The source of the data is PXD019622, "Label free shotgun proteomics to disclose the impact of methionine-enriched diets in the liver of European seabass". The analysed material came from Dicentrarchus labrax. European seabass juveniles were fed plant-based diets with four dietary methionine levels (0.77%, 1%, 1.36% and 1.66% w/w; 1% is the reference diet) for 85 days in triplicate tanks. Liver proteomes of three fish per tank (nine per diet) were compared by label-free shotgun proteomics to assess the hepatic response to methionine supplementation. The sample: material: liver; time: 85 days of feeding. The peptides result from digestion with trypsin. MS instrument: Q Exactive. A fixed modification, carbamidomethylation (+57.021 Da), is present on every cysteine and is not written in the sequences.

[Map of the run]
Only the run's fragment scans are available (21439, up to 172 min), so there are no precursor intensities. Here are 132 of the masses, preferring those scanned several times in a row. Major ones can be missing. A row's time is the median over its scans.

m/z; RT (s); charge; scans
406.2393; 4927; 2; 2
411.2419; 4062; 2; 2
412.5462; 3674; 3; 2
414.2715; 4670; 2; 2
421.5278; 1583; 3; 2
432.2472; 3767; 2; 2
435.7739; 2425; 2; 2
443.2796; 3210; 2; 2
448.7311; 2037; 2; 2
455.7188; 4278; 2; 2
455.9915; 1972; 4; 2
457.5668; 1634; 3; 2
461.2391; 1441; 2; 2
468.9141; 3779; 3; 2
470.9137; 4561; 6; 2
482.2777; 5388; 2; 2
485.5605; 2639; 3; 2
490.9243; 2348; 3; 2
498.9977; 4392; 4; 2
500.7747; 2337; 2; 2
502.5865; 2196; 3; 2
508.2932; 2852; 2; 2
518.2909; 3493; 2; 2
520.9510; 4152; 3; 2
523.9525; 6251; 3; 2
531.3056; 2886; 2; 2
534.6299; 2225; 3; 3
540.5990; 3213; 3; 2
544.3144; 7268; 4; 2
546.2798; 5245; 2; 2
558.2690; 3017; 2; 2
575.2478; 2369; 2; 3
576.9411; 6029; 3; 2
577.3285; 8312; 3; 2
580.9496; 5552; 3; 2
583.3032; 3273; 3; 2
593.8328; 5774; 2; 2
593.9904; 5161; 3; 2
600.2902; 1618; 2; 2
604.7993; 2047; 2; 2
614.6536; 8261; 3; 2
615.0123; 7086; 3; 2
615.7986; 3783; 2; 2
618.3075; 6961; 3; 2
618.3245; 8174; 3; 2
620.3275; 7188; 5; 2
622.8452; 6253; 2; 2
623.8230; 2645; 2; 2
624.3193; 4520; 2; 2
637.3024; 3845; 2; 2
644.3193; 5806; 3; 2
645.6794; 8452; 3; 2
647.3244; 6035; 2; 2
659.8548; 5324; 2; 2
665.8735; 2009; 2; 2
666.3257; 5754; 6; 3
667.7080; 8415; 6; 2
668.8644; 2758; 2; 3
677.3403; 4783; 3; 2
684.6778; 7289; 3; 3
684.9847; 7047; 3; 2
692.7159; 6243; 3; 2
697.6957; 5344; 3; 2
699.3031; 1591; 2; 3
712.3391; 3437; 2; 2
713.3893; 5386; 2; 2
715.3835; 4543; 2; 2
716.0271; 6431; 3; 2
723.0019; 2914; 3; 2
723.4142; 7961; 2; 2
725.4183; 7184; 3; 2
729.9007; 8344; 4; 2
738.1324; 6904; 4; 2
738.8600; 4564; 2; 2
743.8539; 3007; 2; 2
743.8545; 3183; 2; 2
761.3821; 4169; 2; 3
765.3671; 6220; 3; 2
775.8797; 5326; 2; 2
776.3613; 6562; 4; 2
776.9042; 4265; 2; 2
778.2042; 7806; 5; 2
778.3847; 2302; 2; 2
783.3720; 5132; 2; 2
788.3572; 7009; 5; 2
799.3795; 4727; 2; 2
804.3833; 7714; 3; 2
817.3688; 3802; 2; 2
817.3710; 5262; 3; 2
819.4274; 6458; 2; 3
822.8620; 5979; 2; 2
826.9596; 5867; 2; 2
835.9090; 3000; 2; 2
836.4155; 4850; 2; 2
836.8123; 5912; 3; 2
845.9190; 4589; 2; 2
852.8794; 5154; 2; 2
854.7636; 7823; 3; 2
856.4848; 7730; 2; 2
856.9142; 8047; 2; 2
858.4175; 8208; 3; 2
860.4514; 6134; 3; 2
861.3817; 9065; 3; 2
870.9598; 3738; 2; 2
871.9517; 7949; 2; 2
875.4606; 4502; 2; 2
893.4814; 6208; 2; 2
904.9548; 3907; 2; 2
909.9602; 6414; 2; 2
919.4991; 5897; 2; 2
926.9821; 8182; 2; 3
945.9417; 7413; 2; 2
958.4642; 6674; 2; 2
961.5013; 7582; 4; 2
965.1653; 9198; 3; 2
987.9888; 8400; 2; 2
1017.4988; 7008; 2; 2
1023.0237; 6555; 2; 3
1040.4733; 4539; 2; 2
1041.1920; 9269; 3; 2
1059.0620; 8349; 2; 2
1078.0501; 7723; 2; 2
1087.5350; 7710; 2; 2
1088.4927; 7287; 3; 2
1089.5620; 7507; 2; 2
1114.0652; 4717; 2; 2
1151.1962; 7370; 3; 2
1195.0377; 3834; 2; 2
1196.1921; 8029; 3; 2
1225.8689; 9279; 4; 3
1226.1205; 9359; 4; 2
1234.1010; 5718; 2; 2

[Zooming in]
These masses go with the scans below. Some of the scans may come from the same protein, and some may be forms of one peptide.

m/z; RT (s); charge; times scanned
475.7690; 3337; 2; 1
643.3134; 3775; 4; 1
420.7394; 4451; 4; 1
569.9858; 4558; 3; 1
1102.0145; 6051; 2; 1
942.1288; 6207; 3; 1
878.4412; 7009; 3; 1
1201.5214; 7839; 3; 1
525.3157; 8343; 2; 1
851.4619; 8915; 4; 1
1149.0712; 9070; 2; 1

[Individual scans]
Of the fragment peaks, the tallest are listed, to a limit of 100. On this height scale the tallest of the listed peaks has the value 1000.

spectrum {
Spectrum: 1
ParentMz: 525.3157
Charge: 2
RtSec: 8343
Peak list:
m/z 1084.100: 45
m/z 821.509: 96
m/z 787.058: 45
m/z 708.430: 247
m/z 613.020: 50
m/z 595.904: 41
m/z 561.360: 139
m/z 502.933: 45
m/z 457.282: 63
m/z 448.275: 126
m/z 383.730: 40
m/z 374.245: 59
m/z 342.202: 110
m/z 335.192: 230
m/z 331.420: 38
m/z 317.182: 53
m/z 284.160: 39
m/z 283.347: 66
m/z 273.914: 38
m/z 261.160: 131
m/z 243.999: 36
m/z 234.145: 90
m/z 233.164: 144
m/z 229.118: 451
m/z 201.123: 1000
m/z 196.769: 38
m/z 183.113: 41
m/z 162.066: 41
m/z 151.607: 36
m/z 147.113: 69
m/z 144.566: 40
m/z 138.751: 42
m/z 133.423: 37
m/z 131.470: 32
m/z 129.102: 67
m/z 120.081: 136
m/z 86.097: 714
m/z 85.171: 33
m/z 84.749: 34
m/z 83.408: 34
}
What it could be:
#1 DLLFILTSK (firm, 99%)
Protein: DNA damage-binding protein 1 (ddb1, A0A8C4I7V8)
Assignments: 201.123 (a2), 86.097 (Imm-L/I), 229.118 (b2), 708.430 (y6), 335.192 (y3), 233.164 (internal LF-CO), 561.360 (y5), 120.081 (Imm-F), 261.160 (internal LF), 448.275 (y4), 342.202 (b3), 821.509 (y7), 234.145 (y2), 147.113 (y1), 129.102 (y1-H2O), 374.245 (internal LLF), 317.182 (y3-H2O)

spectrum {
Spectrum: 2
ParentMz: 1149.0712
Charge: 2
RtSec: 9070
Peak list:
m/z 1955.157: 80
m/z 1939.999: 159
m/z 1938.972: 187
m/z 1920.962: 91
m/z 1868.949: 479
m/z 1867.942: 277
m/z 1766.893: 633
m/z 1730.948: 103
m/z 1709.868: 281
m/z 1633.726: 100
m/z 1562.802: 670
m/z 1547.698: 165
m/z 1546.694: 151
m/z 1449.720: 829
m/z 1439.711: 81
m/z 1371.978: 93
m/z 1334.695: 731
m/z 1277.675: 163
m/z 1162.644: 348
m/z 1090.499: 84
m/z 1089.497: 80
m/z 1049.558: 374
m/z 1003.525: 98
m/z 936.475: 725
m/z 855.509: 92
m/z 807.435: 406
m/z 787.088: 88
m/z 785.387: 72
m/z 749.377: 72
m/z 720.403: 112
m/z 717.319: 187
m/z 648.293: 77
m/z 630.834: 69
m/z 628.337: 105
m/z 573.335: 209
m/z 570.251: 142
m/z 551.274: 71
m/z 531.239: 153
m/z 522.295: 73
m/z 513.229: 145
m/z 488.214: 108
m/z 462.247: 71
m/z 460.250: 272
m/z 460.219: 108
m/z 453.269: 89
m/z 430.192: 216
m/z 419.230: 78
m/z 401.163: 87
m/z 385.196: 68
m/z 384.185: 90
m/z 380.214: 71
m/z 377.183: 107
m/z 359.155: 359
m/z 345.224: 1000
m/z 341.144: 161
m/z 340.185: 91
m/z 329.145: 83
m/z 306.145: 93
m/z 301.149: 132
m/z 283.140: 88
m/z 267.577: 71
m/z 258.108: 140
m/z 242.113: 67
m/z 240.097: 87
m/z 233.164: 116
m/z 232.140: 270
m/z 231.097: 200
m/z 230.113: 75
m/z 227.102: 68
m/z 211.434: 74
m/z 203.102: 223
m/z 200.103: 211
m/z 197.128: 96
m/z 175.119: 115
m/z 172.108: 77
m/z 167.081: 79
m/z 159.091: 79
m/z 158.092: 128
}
What it could be:
#1 TEQATGFIDGDLIESFLDLGR (firm, 99%)
Protein: DNA damage-binding protein 1 (ddb1, A0A8C4I7V8)
Assignments: 345.224 (y3), 1449.720 (y13), 1334.695 (y12), 936.475 (y8), 1562.802 (y14), 1766.893 (y16), 1868.949 (y17 13C), 807.435 (y7), 1049.558 (y9), 359.155 (b3), 1162.644 (y10), 1709.868 (y15), 1867.942 (y17), 460.250 (y4), 232.140 (y2), 203.102 (a2), 430.192 (b4), 200.103 (internal QA), 573.335 (y5), 231.097 (b2), 1938.972 (y18), 717.319 (b7-H2O), 1277.675 (y11), 341.144 (b3-H2O), 531.239 (b5), 513.229 (b5-H2O), 570.251 (b6-H2O), 258.108 (internal EQ), 301.149 (internal QAT), 158.092 (y1-NH3), 175.119 (y1), 720.403 (y6), 377.183 (internal ATGF), 306.145 (internal TGF), 1920.962 (y18-H2O), 283.140 (internal QAT-H2O), 240.097 (internal EQ-H2O), 401.163 (internal IDGD), 329.145 (internal EQA), 419.230 (internal TGFI), 172.108 (internal QA-CO), 230.113 (internal ATG)

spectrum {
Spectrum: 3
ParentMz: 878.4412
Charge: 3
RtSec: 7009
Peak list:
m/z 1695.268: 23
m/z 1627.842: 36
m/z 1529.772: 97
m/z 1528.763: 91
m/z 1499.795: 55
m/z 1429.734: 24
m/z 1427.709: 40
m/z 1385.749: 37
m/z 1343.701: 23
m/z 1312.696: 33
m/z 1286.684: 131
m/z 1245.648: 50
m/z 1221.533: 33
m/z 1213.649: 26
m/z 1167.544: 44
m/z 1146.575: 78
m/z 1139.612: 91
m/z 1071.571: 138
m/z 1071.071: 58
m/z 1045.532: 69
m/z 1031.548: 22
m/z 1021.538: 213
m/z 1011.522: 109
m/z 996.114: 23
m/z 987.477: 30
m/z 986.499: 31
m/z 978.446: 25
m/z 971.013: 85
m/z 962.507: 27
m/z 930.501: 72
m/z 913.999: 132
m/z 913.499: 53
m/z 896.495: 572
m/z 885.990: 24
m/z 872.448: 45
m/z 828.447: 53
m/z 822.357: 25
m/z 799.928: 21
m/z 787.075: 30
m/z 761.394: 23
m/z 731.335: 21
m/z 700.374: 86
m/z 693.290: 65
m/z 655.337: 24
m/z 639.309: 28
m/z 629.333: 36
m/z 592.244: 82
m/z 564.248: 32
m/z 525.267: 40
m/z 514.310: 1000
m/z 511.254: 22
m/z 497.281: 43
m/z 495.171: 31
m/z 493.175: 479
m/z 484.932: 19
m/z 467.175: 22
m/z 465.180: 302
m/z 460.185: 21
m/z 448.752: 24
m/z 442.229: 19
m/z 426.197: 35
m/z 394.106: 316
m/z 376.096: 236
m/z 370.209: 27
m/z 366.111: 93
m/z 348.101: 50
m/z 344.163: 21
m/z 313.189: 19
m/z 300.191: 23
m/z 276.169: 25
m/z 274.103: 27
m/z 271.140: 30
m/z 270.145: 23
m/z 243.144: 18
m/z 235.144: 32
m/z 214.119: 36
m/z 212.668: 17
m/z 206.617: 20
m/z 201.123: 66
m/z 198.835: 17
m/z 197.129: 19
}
What it could be: unknown

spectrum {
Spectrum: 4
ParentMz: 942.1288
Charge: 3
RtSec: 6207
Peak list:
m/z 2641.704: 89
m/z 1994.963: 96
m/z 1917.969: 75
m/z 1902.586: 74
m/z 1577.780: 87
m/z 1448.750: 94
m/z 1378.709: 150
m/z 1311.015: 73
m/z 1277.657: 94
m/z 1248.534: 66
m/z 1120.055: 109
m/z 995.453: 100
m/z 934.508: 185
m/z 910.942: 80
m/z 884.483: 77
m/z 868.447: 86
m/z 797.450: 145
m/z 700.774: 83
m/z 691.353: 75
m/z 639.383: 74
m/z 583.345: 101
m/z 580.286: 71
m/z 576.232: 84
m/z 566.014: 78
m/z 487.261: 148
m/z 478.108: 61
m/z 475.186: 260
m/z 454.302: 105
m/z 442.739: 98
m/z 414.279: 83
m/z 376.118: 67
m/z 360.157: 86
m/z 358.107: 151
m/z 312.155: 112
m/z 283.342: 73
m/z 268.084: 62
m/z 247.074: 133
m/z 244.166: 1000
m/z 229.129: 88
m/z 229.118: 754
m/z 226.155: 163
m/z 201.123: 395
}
What it could be:
#1 VEMDLTTTLDQEATNEVHGTANPIPK (good, 90%)
Protein: Insulin-like growth factor binding protein 2b (LOC127365606, A0A8C4IEX0)
Assignments: 244.166 (y2), 229.118 (b2), 201.123 (a2), 475.186 (b4), 934.508 (y9), 226.155 (y2-H2O), 358.107 (internal EMD-H2O), 797.450 (y8), 247.074 (internal MD), 454.302 (y4), 1448.750 (y14), 1577.780 (y15), 360.157 (b3), 910.942 (y17++), 639.383 (y6), 376.118 (internal EMD)

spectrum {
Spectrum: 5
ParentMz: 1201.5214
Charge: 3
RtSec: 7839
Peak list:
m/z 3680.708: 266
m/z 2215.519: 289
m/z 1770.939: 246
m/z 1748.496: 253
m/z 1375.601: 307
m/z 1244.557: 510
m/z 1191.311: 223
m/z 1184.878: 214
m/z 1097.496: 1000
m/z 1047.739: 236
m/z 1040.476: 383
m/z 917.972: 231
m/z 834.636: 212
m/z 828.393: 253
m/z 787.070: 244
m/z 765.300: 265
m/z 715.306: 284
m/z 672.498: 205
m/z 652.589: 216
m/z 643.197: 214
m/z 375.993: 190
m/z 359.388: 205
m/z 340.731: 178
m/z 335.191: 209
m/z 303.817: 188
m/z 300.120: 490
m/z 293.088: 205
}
What it could be:
#1 IFPSDLDQSNM[+15.9949]HGDSQYYIMFGPDICGYSTK (tentative, 60%)
Protein: Calreticulin (CALR, M9QRZ6), if the peptide is right
Assignments: 1097.496 (y10), 1244.557 (y11), 300.120 (internal PSD), 1040.476 (y9), 1375.601 (y12), 715.306 (y6), 828.393 (y7), 335.191 (y3)

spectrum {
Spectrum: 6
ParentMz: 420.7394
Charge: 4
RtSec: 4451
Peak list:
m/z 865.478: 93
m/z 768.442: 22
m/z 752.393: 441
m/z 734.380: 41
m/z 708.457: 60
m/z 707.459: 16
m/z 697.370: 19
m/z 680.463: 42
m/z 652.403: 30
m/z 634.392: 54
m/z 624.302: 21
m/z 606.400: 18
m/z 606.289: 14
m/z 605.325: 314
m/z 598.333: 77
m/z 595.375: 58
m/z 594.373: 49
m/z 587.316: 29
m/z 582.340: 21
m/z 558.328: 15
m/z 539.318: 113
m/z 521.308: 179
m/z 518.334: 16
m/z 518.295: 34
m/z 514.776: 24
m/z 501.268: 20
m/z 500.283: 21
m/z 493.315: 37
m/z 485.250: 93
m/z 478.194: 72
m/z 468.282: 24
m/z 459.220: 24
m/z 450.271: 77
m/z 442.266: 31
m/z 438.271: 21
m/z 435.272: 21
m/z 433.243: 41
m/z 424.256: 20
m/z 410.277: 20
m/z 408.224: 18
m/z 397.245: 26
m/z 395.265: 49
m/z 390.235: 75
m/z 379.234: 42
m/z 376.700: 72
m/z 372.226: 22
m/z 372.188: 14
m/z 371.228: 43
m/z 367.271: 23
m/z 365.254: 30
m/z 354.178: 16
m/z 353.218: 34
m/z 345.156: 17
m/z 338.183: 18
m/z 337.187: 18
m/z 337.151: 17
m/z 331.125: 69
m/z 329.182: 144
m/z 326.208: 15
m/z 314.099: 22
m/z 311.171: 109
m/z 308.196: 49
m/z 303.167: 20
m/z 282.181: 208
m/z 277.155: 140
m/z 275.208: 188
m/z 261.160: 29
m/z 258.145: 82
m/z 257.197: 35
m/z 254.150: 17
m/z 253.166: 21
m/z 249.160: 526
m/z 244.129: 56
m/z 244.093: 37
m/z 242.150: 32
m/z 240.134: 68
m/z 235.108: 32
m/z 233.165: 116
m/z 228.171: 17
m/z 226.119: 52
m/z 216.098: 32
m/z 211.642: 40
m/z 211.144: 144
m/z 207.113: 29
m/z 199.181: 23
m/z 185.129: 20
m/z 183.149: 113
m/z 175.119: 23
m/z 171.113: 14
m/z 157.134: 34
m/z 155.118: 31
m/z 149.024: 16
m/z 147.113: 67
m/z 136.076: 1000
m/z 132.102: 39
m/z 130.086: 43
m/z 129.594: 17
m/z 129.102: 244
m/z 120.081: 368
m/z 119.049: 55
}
What it could be:
#1 EKPLALYIFSQDKK (firm, 99%)
Protein: Aldehyde dehydrogenase (aldh3a2b, A0A8C4D9G3)
Assignments: 136.076 (Imm-Y), 249.160 (internal LY-CO), 752.393 (y6), 120.081 (Imm-F), 605.325 (y5), 129.102 (y1-H2O), 282.181 (internal PLA), 275.208 (y2), 521.308 (b5-H2O), 211.144 (internal PL), 277.155 (internal LY), 183.149 (internal PL-CO), 539.318 (b5), 865.478 (y7), 258.145 (b2), 450.271 (b4-H2O), 390.235 (y3), 376.700 (y6++), 478.194 (internal FSQD), 331.125 (internal SQD), 240.134 (b2-H2O), 147.113 (y1), 244.129 (internal DK), 634.392 (b6-H2O), 395.265 (internal PLAL), 130.086 (y1-NH3), 734.380 (y6-H2O), 433.243 (y7++), 244.093 (internal QD), 257.197 (y2-H2O), 157.134 (internal LA-CO), 518.295 (y4), 216.098 (internal SQ), 235.108 (internal FS), 652.403 (b6), 587.316 (y5-H2O), 261.160 (b5-H2O++), 207.113 (internal FS-CO), 459.220 (internal SQDK), 468.282 (b4), 514.776 (y8++), 372.226 (y3-H2O), 500.283 (y4-H2O), 501.268 (y4-NH3), 410.277 (internal KPLA), 185.129 (internal LA), 303.167 (y5++), 337.187 (b3-H2O), 129.594 (y2-NH3++), 558.328 (internal PLALY), 372.188 (internal QDK)

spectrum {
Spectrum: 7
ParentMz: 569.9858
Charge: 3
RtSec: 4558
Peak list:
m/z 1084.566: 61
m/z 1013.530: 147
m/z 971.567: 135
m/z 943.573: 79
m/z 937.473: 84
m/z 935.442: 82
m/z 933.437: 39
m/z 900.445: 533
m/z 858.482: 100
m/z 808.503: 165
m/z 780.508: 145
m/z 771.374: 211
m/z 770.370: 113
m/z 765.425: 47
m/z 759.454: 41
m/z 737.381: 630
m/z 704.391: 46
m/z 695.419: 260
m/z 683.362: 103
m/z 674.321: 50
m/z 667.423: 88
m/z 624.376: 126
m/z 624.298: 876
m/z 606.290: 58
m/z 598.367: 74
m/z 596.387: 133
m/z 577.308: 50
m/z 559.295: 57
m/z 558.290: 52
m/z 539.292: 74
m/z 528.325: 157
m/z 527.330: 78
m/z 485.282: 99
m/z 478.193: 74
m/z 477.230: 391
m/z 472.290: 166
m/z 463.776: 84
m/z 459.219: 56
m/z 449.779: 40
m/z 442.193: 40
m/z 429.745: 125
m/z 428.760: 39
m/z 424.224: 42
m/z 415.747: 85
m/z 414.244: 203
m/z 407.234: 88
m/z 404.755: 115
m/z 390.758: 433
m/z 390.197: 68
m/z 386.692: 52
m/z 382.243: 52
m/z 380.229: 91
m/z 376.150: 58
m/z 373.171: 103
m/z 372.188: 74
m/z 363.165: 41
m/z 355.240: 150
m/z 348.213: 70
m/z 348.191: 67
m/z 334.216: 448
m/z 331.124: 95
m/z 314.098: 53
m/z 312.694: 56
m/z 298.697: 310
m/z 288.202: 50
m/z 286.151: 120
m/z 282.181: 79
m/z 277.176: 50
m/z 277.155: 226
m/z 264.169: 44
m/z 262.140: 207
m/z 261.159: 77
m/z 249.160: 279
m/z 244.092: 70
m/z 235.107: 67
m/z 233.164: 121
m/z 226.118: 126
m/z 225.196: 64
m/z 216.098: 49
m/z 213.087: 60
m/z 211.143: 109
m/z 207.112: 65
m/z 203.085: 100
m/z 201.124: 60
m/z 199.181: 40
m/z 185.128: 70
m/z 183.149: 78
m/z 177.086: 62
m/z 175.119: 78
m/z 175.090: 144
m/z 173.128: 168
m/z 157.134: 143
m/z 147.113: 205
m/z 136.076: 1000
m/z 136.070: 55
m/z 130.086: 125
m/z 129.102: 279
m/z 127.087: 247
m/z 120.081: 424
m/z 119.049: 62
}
What it could be:
#1 REKPLALYIFSQDK (firm, 99%)
Protein: Aldehyde dehydrogenase (aldh3a2b, A0A8C4D9G3)
Assignments: 136.076 (Imm-Y), 624.298 (y5), 737.381 (y6), 900.445 (y7), 120.081 (Imm-F), 477.230 (y4), 129.102 (y1-H2O), 249.160 (internal LY-CO), 695.419 (b6), 277.155 (internal LY), 262.140 (y2), 147.113 (y1), 414.244 (b3), 808.503 (b7), 1013.530 (y8), 780.508 (a7), 157.134 (internal LA-CO), 971.567 (b8), 596.387 (a5), 624.376 (b5), 130.086 (y1-NH3), 233.164 (internal IF-CO), 286.151 (b2), 404.755 (b7++), 211.143 (internal PL), 373.171 (y3-NH3), 331.124 (internal SQD), 667.423 (a6), 282.181 (internal PLA), 943.573 (a8), 183.149 (internal PL-CO), 261.159 (internal IF), 478.193 (internal FSQD), 372.188 (y3-H2O), 185.128 (internal LA), 244.092 (internal QD), 348.213 (b6++), 390.197 (y3), 235.107 (internal FS), 348.191 (internal ALY), 207.112 (internal FS-CO), 1084.566 (y9), 606.290 (y5-H2O), 459.219 (y4-H2O), 312.694 (b5++), 216.098 (internal SQ), 424.224 (internal YIF), 363.165 (internal FSQ)

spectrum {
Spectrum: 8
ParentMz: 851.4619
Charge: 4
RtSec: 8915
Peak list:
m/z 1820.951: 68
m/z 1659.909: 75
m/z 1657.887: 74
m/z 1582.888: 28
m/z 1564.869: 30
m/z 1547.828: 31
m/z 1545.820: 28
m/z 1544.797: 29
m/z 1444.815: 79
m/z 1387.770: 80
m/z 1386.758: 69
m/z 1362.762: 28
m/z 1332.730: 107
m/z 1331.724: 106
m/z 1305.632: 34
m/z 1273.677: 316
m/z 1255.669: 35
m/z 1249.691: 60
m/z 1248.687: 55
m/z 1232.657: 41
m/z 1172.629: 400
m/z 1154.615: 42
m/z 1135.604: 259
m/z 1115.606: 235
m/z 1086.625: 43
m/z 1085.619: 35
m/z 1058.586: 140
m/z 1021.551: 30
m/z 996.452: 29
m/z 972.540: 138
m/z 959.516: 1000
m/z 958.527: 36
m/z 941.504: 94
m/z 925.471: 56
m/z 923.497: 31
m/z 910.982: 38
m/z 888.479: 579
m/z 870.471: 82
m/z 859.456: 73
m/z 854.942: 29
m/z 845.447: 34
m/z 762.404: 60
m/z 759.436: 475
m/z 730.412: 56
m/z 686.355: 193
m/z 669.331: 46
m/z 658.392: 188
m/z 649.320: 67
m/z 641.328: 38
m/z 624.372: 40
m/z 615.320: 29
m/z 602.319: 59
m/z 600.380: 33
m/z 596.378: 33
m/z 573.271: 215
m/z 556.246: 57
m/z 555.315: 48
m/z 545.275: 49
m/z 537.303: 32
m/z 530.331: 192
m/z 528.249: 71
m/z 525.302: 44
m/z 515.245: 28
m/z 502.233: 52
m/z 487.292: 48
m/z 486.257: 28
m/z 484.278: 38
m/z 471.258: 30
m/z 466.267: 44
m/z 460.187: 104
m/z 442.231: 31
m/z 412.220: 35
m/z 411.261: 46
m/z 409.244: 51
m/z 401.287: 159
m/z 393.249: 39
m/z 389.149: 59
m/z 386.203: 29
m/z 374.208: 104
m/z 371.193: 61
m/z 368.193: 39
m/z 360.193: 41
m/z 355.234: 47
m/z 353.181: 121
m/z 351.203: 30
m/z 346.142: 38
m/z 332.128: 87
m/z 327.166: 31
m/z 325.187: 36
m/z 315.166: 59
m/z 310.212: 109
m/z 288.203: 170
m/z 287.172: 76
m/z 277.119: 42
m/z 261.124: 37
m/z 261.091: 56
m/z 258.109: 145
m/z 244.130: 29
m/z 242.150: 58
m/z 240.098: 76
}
What it could be:
#1 AMEQLLPLYIDKELYPVITGGVAETQELLR (firm, 99%)
Protein: Aldehyde dehydrogenase (aldh3a2b, A0A8C4D9G3)
Assignments: 959.516 (y8), 888.479 (y7), 759.436 (y6), 1172.629 (b10), 1273.677 (y12), 1135.604 (b20-H2O++), 1115.606 (y10), 573.271 (b5), 686.355 (b6), 530.331 (y4), 658.392 (y5), 288.203 (y2), 401.287 (y3), 258.109 (internal EQ), 1058.586 (y9), 353.181 (internal EQL-H2O), 310.212 (internal PVI), 460.187 (b4), 374.208 (internal PLY), 941.504 (y8-H2O), 332.128 (b3), 870.471 (y7-H2O), 1387.770 (y13 13C), 240.098 (internal EQ-H2O), 1657.887 (b14), 1386.758 (y13), 1820.951 (b15), 371.193 (internal EQL), 389.149 (internal MEQ), 602.319 (internal PLYID), 315.166 (internal TGGV), 242.150 (internal QL), 556.246 (b5-NH3), 261.091 (internal ME), 730.412 (internal PLYIDK), 502.233 (internal MEQL), 545.275 (a5), 487.292 (internal LPLY), 355.234 (internal QLL), 669.331 (b6-NH3), 411.261 (internal PVIT), 525.302 (internal PVITGG), 360.193 (internal YPV), 910.982 (b15++), 484.278 (internal EQLL), 261.124 (internal YP), 1255.669 (y12-H2O), 471.258 (y8-H2O++), 1564.869 (y15-H2O), 1544.797 (b13), 244.130 (internal DK), 486.257 (internal IDKE), 1582.888 (y15)

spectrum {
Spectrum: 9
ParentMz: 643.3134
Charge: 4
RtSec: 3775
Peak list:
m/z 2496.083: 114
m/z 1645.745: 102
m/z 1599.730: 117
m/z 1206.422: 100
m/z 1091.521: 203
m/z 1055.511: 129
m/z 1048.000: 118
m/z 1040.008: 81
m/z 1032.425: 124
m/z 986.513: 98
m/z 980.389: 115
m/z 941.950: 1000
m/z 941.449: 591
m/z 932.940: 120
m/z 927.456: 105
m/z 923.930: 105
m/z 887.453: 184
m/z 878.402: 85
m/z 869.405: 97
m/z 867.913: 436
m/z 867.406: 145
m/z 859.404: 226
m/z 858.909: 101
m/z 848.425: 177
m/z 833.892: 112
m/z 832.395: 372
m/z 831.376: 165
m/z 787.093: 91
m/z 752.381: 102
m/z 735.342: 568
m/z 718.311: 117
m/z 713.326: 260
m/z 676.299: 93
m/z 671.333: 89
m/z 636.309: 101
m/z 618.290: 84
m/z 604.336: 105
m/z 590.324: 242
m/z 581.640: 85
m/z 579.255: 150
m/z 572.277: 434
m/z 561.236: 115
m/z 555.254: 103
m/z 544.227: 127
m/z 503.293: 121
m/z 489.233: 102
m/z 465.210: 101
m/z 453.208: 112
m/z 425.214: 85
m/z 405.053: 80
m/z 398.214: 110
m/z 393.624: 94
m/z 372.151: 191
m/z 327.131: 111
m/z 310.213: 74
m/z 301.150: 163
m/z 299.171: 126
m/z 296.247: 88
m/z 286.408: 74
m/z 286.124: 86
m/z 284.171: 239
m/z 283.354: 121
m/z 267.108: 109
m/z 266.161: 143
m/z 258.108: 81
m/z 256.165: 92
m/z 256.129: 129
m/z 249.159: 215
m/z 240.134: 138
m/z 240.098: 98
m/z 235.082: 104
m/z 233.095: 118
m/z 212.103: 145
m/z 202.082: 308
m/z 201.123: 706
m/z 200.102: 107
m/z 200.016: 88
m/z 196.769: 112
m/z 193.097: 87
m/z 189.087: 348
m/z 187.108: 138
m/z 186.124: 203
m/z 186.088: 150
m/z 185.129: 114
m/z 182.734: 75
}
What it could be:
#1 SLSTSNVFACSDRPTVIYSSNHK (firm, 99%)
Protein: DNA damage-binding protein 1 (ddb1, A0A8C4I7V8)
Assignments: 941.950 (y16++ 13C), 201.123 (b2), 941.449 (y16++), 735.342 (y6), 867.913 (y15++), 572.277 (y5), 832.395 (y14++), 713.326 (b13++), 284.171 (y2), 859.404 (y15-NH3++), 1091.521 (y19++), 848.425 (y7), 301.150 (internal SNV), 266.161 (y2-H2O), 932.940 (y16-NH3++), 1048.000 (y18++), 718.311 (y6-NH3), 398.214 (y3), 555.254 (y5-NH3), 752.381 (y13++), 858.909 (y15-H2O++), 671.333 (b7-H2O)

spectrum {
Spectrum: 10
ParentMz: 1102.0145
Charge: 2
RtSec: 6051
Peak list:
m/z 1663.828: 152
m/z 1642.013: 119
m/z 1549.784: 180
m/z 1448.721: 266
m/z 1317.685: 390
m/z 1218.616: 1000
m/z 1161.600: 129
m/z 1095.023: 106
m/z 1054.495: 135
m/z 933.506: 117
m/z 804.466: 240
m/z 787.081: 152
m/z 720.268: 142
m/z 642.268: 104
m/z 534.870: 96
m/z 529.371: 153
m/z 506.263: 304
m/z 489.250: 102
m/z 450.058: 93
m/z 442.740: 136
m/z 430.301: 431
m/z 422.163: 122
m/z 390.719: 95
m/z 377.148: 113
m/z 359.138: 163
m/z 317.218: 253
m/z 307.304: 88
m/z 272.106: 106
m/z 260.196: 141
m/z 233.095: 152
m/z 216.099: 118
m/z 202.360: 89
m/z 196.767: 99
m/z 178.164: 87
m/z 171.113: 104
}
What it could be:
#1 MTGSYNTMVGNNEGSMVLGLK (firm, 99%)
Protein: POTRA domain-containing protein (A0A8C4DSE8)
Assignments: 1218.616 (y12), 430.301 (y4), 1317.685 (y13), 1448.721 (y14), 317.218 (y3), 804.466 (y8), 1549.784 (y15), 359.138 (b4-H2O), 529.371 (y5), 233.095 (b2), 1663.828 (y16), 260.196 (y2), 1161.600 (y11), 216.099 (internal NT), 933.506 (y9), 377.148 (b4), 272.106 (b3-H2O), 171.113 (internal LG)

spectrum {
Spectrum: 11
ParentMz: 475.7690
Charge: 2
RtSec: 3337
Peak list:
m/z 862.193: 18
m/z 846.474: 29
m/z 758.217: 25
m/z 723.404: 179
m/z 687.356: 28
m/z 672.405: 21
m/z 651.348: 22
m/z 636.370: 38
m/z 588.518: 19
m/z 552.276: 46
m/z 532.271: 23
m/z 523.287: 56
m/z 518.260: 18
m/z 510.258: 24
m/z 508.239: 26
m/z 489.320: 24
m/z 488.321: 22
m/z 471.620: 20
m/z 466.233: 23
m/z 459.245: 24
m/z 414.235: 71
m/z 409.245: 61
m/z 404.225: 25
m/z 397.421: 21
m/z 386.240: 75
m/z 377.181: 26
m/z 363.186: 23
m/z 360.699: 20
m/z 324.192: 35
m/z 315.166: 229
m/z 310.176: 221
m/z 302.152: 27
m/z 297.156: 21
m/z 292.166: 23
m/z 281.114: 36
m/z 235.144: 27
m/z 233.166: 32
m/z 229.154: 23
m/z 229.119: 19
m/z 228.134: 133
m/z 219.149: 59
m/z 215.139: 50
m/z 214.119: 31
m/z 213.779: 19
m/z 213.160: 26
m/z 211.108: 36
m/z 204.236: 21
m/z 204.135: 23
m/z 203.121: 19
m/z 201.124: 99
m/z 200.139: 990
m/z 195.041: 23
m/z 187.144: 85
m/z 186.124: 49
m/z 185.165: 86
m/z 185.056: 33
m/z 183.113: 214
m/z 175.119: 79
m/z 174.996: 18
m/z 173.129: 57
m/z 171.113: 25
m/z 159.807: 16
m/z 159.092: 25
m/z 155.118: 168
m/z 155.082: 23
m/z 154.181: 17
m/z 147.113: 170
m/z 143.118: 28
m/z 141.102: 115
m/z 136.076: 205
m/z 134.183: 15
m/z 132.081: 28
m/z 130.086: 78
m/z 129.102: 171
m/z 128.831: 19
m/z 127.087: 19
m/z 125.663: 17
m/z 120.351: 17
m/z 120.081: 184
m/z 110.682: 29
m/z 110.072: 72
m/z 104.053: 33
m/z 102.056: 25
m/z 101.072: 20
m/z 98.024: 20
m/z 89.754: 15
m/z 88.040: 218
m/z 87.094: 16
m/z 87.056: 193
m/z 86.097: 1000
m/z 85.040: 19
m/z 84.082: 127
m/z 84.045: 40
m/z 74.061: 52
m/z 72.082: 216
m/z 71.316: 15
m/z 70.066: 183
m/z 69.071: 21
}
What it could be:
#1 NISLNVYK (firm, 99%)
Protein: POTRA domain-containing protein (A0A8C4DSE8)
Assignments: 86.097 (Imm-L/I), 200.139 (a2), 315.166 (b3), 310.176 (y2), 72.082 (Imm-V), 183.113 (internal IS-H2O), 136.076 (Imm-Y), 87.056 (a1), 723.404 (y6), 129.102 (y1-H2O), 147.113 (y1), 228.134 (b2), 84.082 (Imm-K-NH3), 201.124 (internal IS), 130.086 (y1-NH3), 414.235 (internal SLNV), 409.245 (y3), 173.129 (internal IS-CO), 523.287 (y4), 186.124 (internal NV-CO), 636.370 (y5), 211.108 (b2-NH3), 214.119 (internal NV), 377.181 (internal NVY), 292.166 (y2-H2O), 297.156 (b3-H2O)

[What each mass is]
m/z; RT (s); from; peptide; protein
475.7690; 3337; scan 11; NISLNVYK; POTRA domain-containing protein (A0A8C4DSE8)
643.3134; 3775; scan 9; SLSTSNVFACSDRPTVIYSSNHK; ddb1
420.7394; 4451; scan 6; EKPLALYIFSQDKK; aldh3a2b
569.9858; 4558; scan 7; REKPLALYIFSQDK; aldh3a2b
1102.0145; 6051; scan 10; MTGSYNTMVGNNEGSMVLGLK; POTRA domain-containing protein (A0A8C4DSE8)
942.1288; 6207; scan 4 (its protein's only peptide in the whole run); VEMDLTTTLDQEATNEVHGTANPIPK; Insulin-like growth factor binding protein 2b (A0A8C4IEX0) (rests on one peptide)
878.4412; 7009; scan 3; unknown; -
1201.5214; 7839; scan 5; IFPSDLDQSNM[+15.9949]HGDSQYYIMFGPDICGYSTK (uncertain); CALR, if the peptide is right
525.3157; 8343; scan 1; DLLFILTSK; ddb1
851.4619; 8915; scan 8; AMEQLLPLYIDKELYPVITGGVAETQELLR; aldh3a2b
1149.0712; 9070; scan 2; TEQATGFIDGDLIESFLDLGR; ddb1

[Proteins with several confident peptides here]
- Scans 1, 2 and 9: 3 peptides of DNA damage-binding protein 1 (ddb1, A0A8C4I7V8). These scans cover residues 75-83, 643-665 and 1082-1102 of its 1140 residues.
- Scans 6, 7 and 8: 3 peptides of Aldehyde dehydrogenase (aldh3a2b, A0A8C4D9G3). These scans cover residues 149-178 and 358-372 of its 508 residues.
- Scans 10 and 11: 2 peptides of POTRA domain-containing protein (A0A8C4DSE8). These scans cover residues 128-148 and 187-194 of its 469 residues.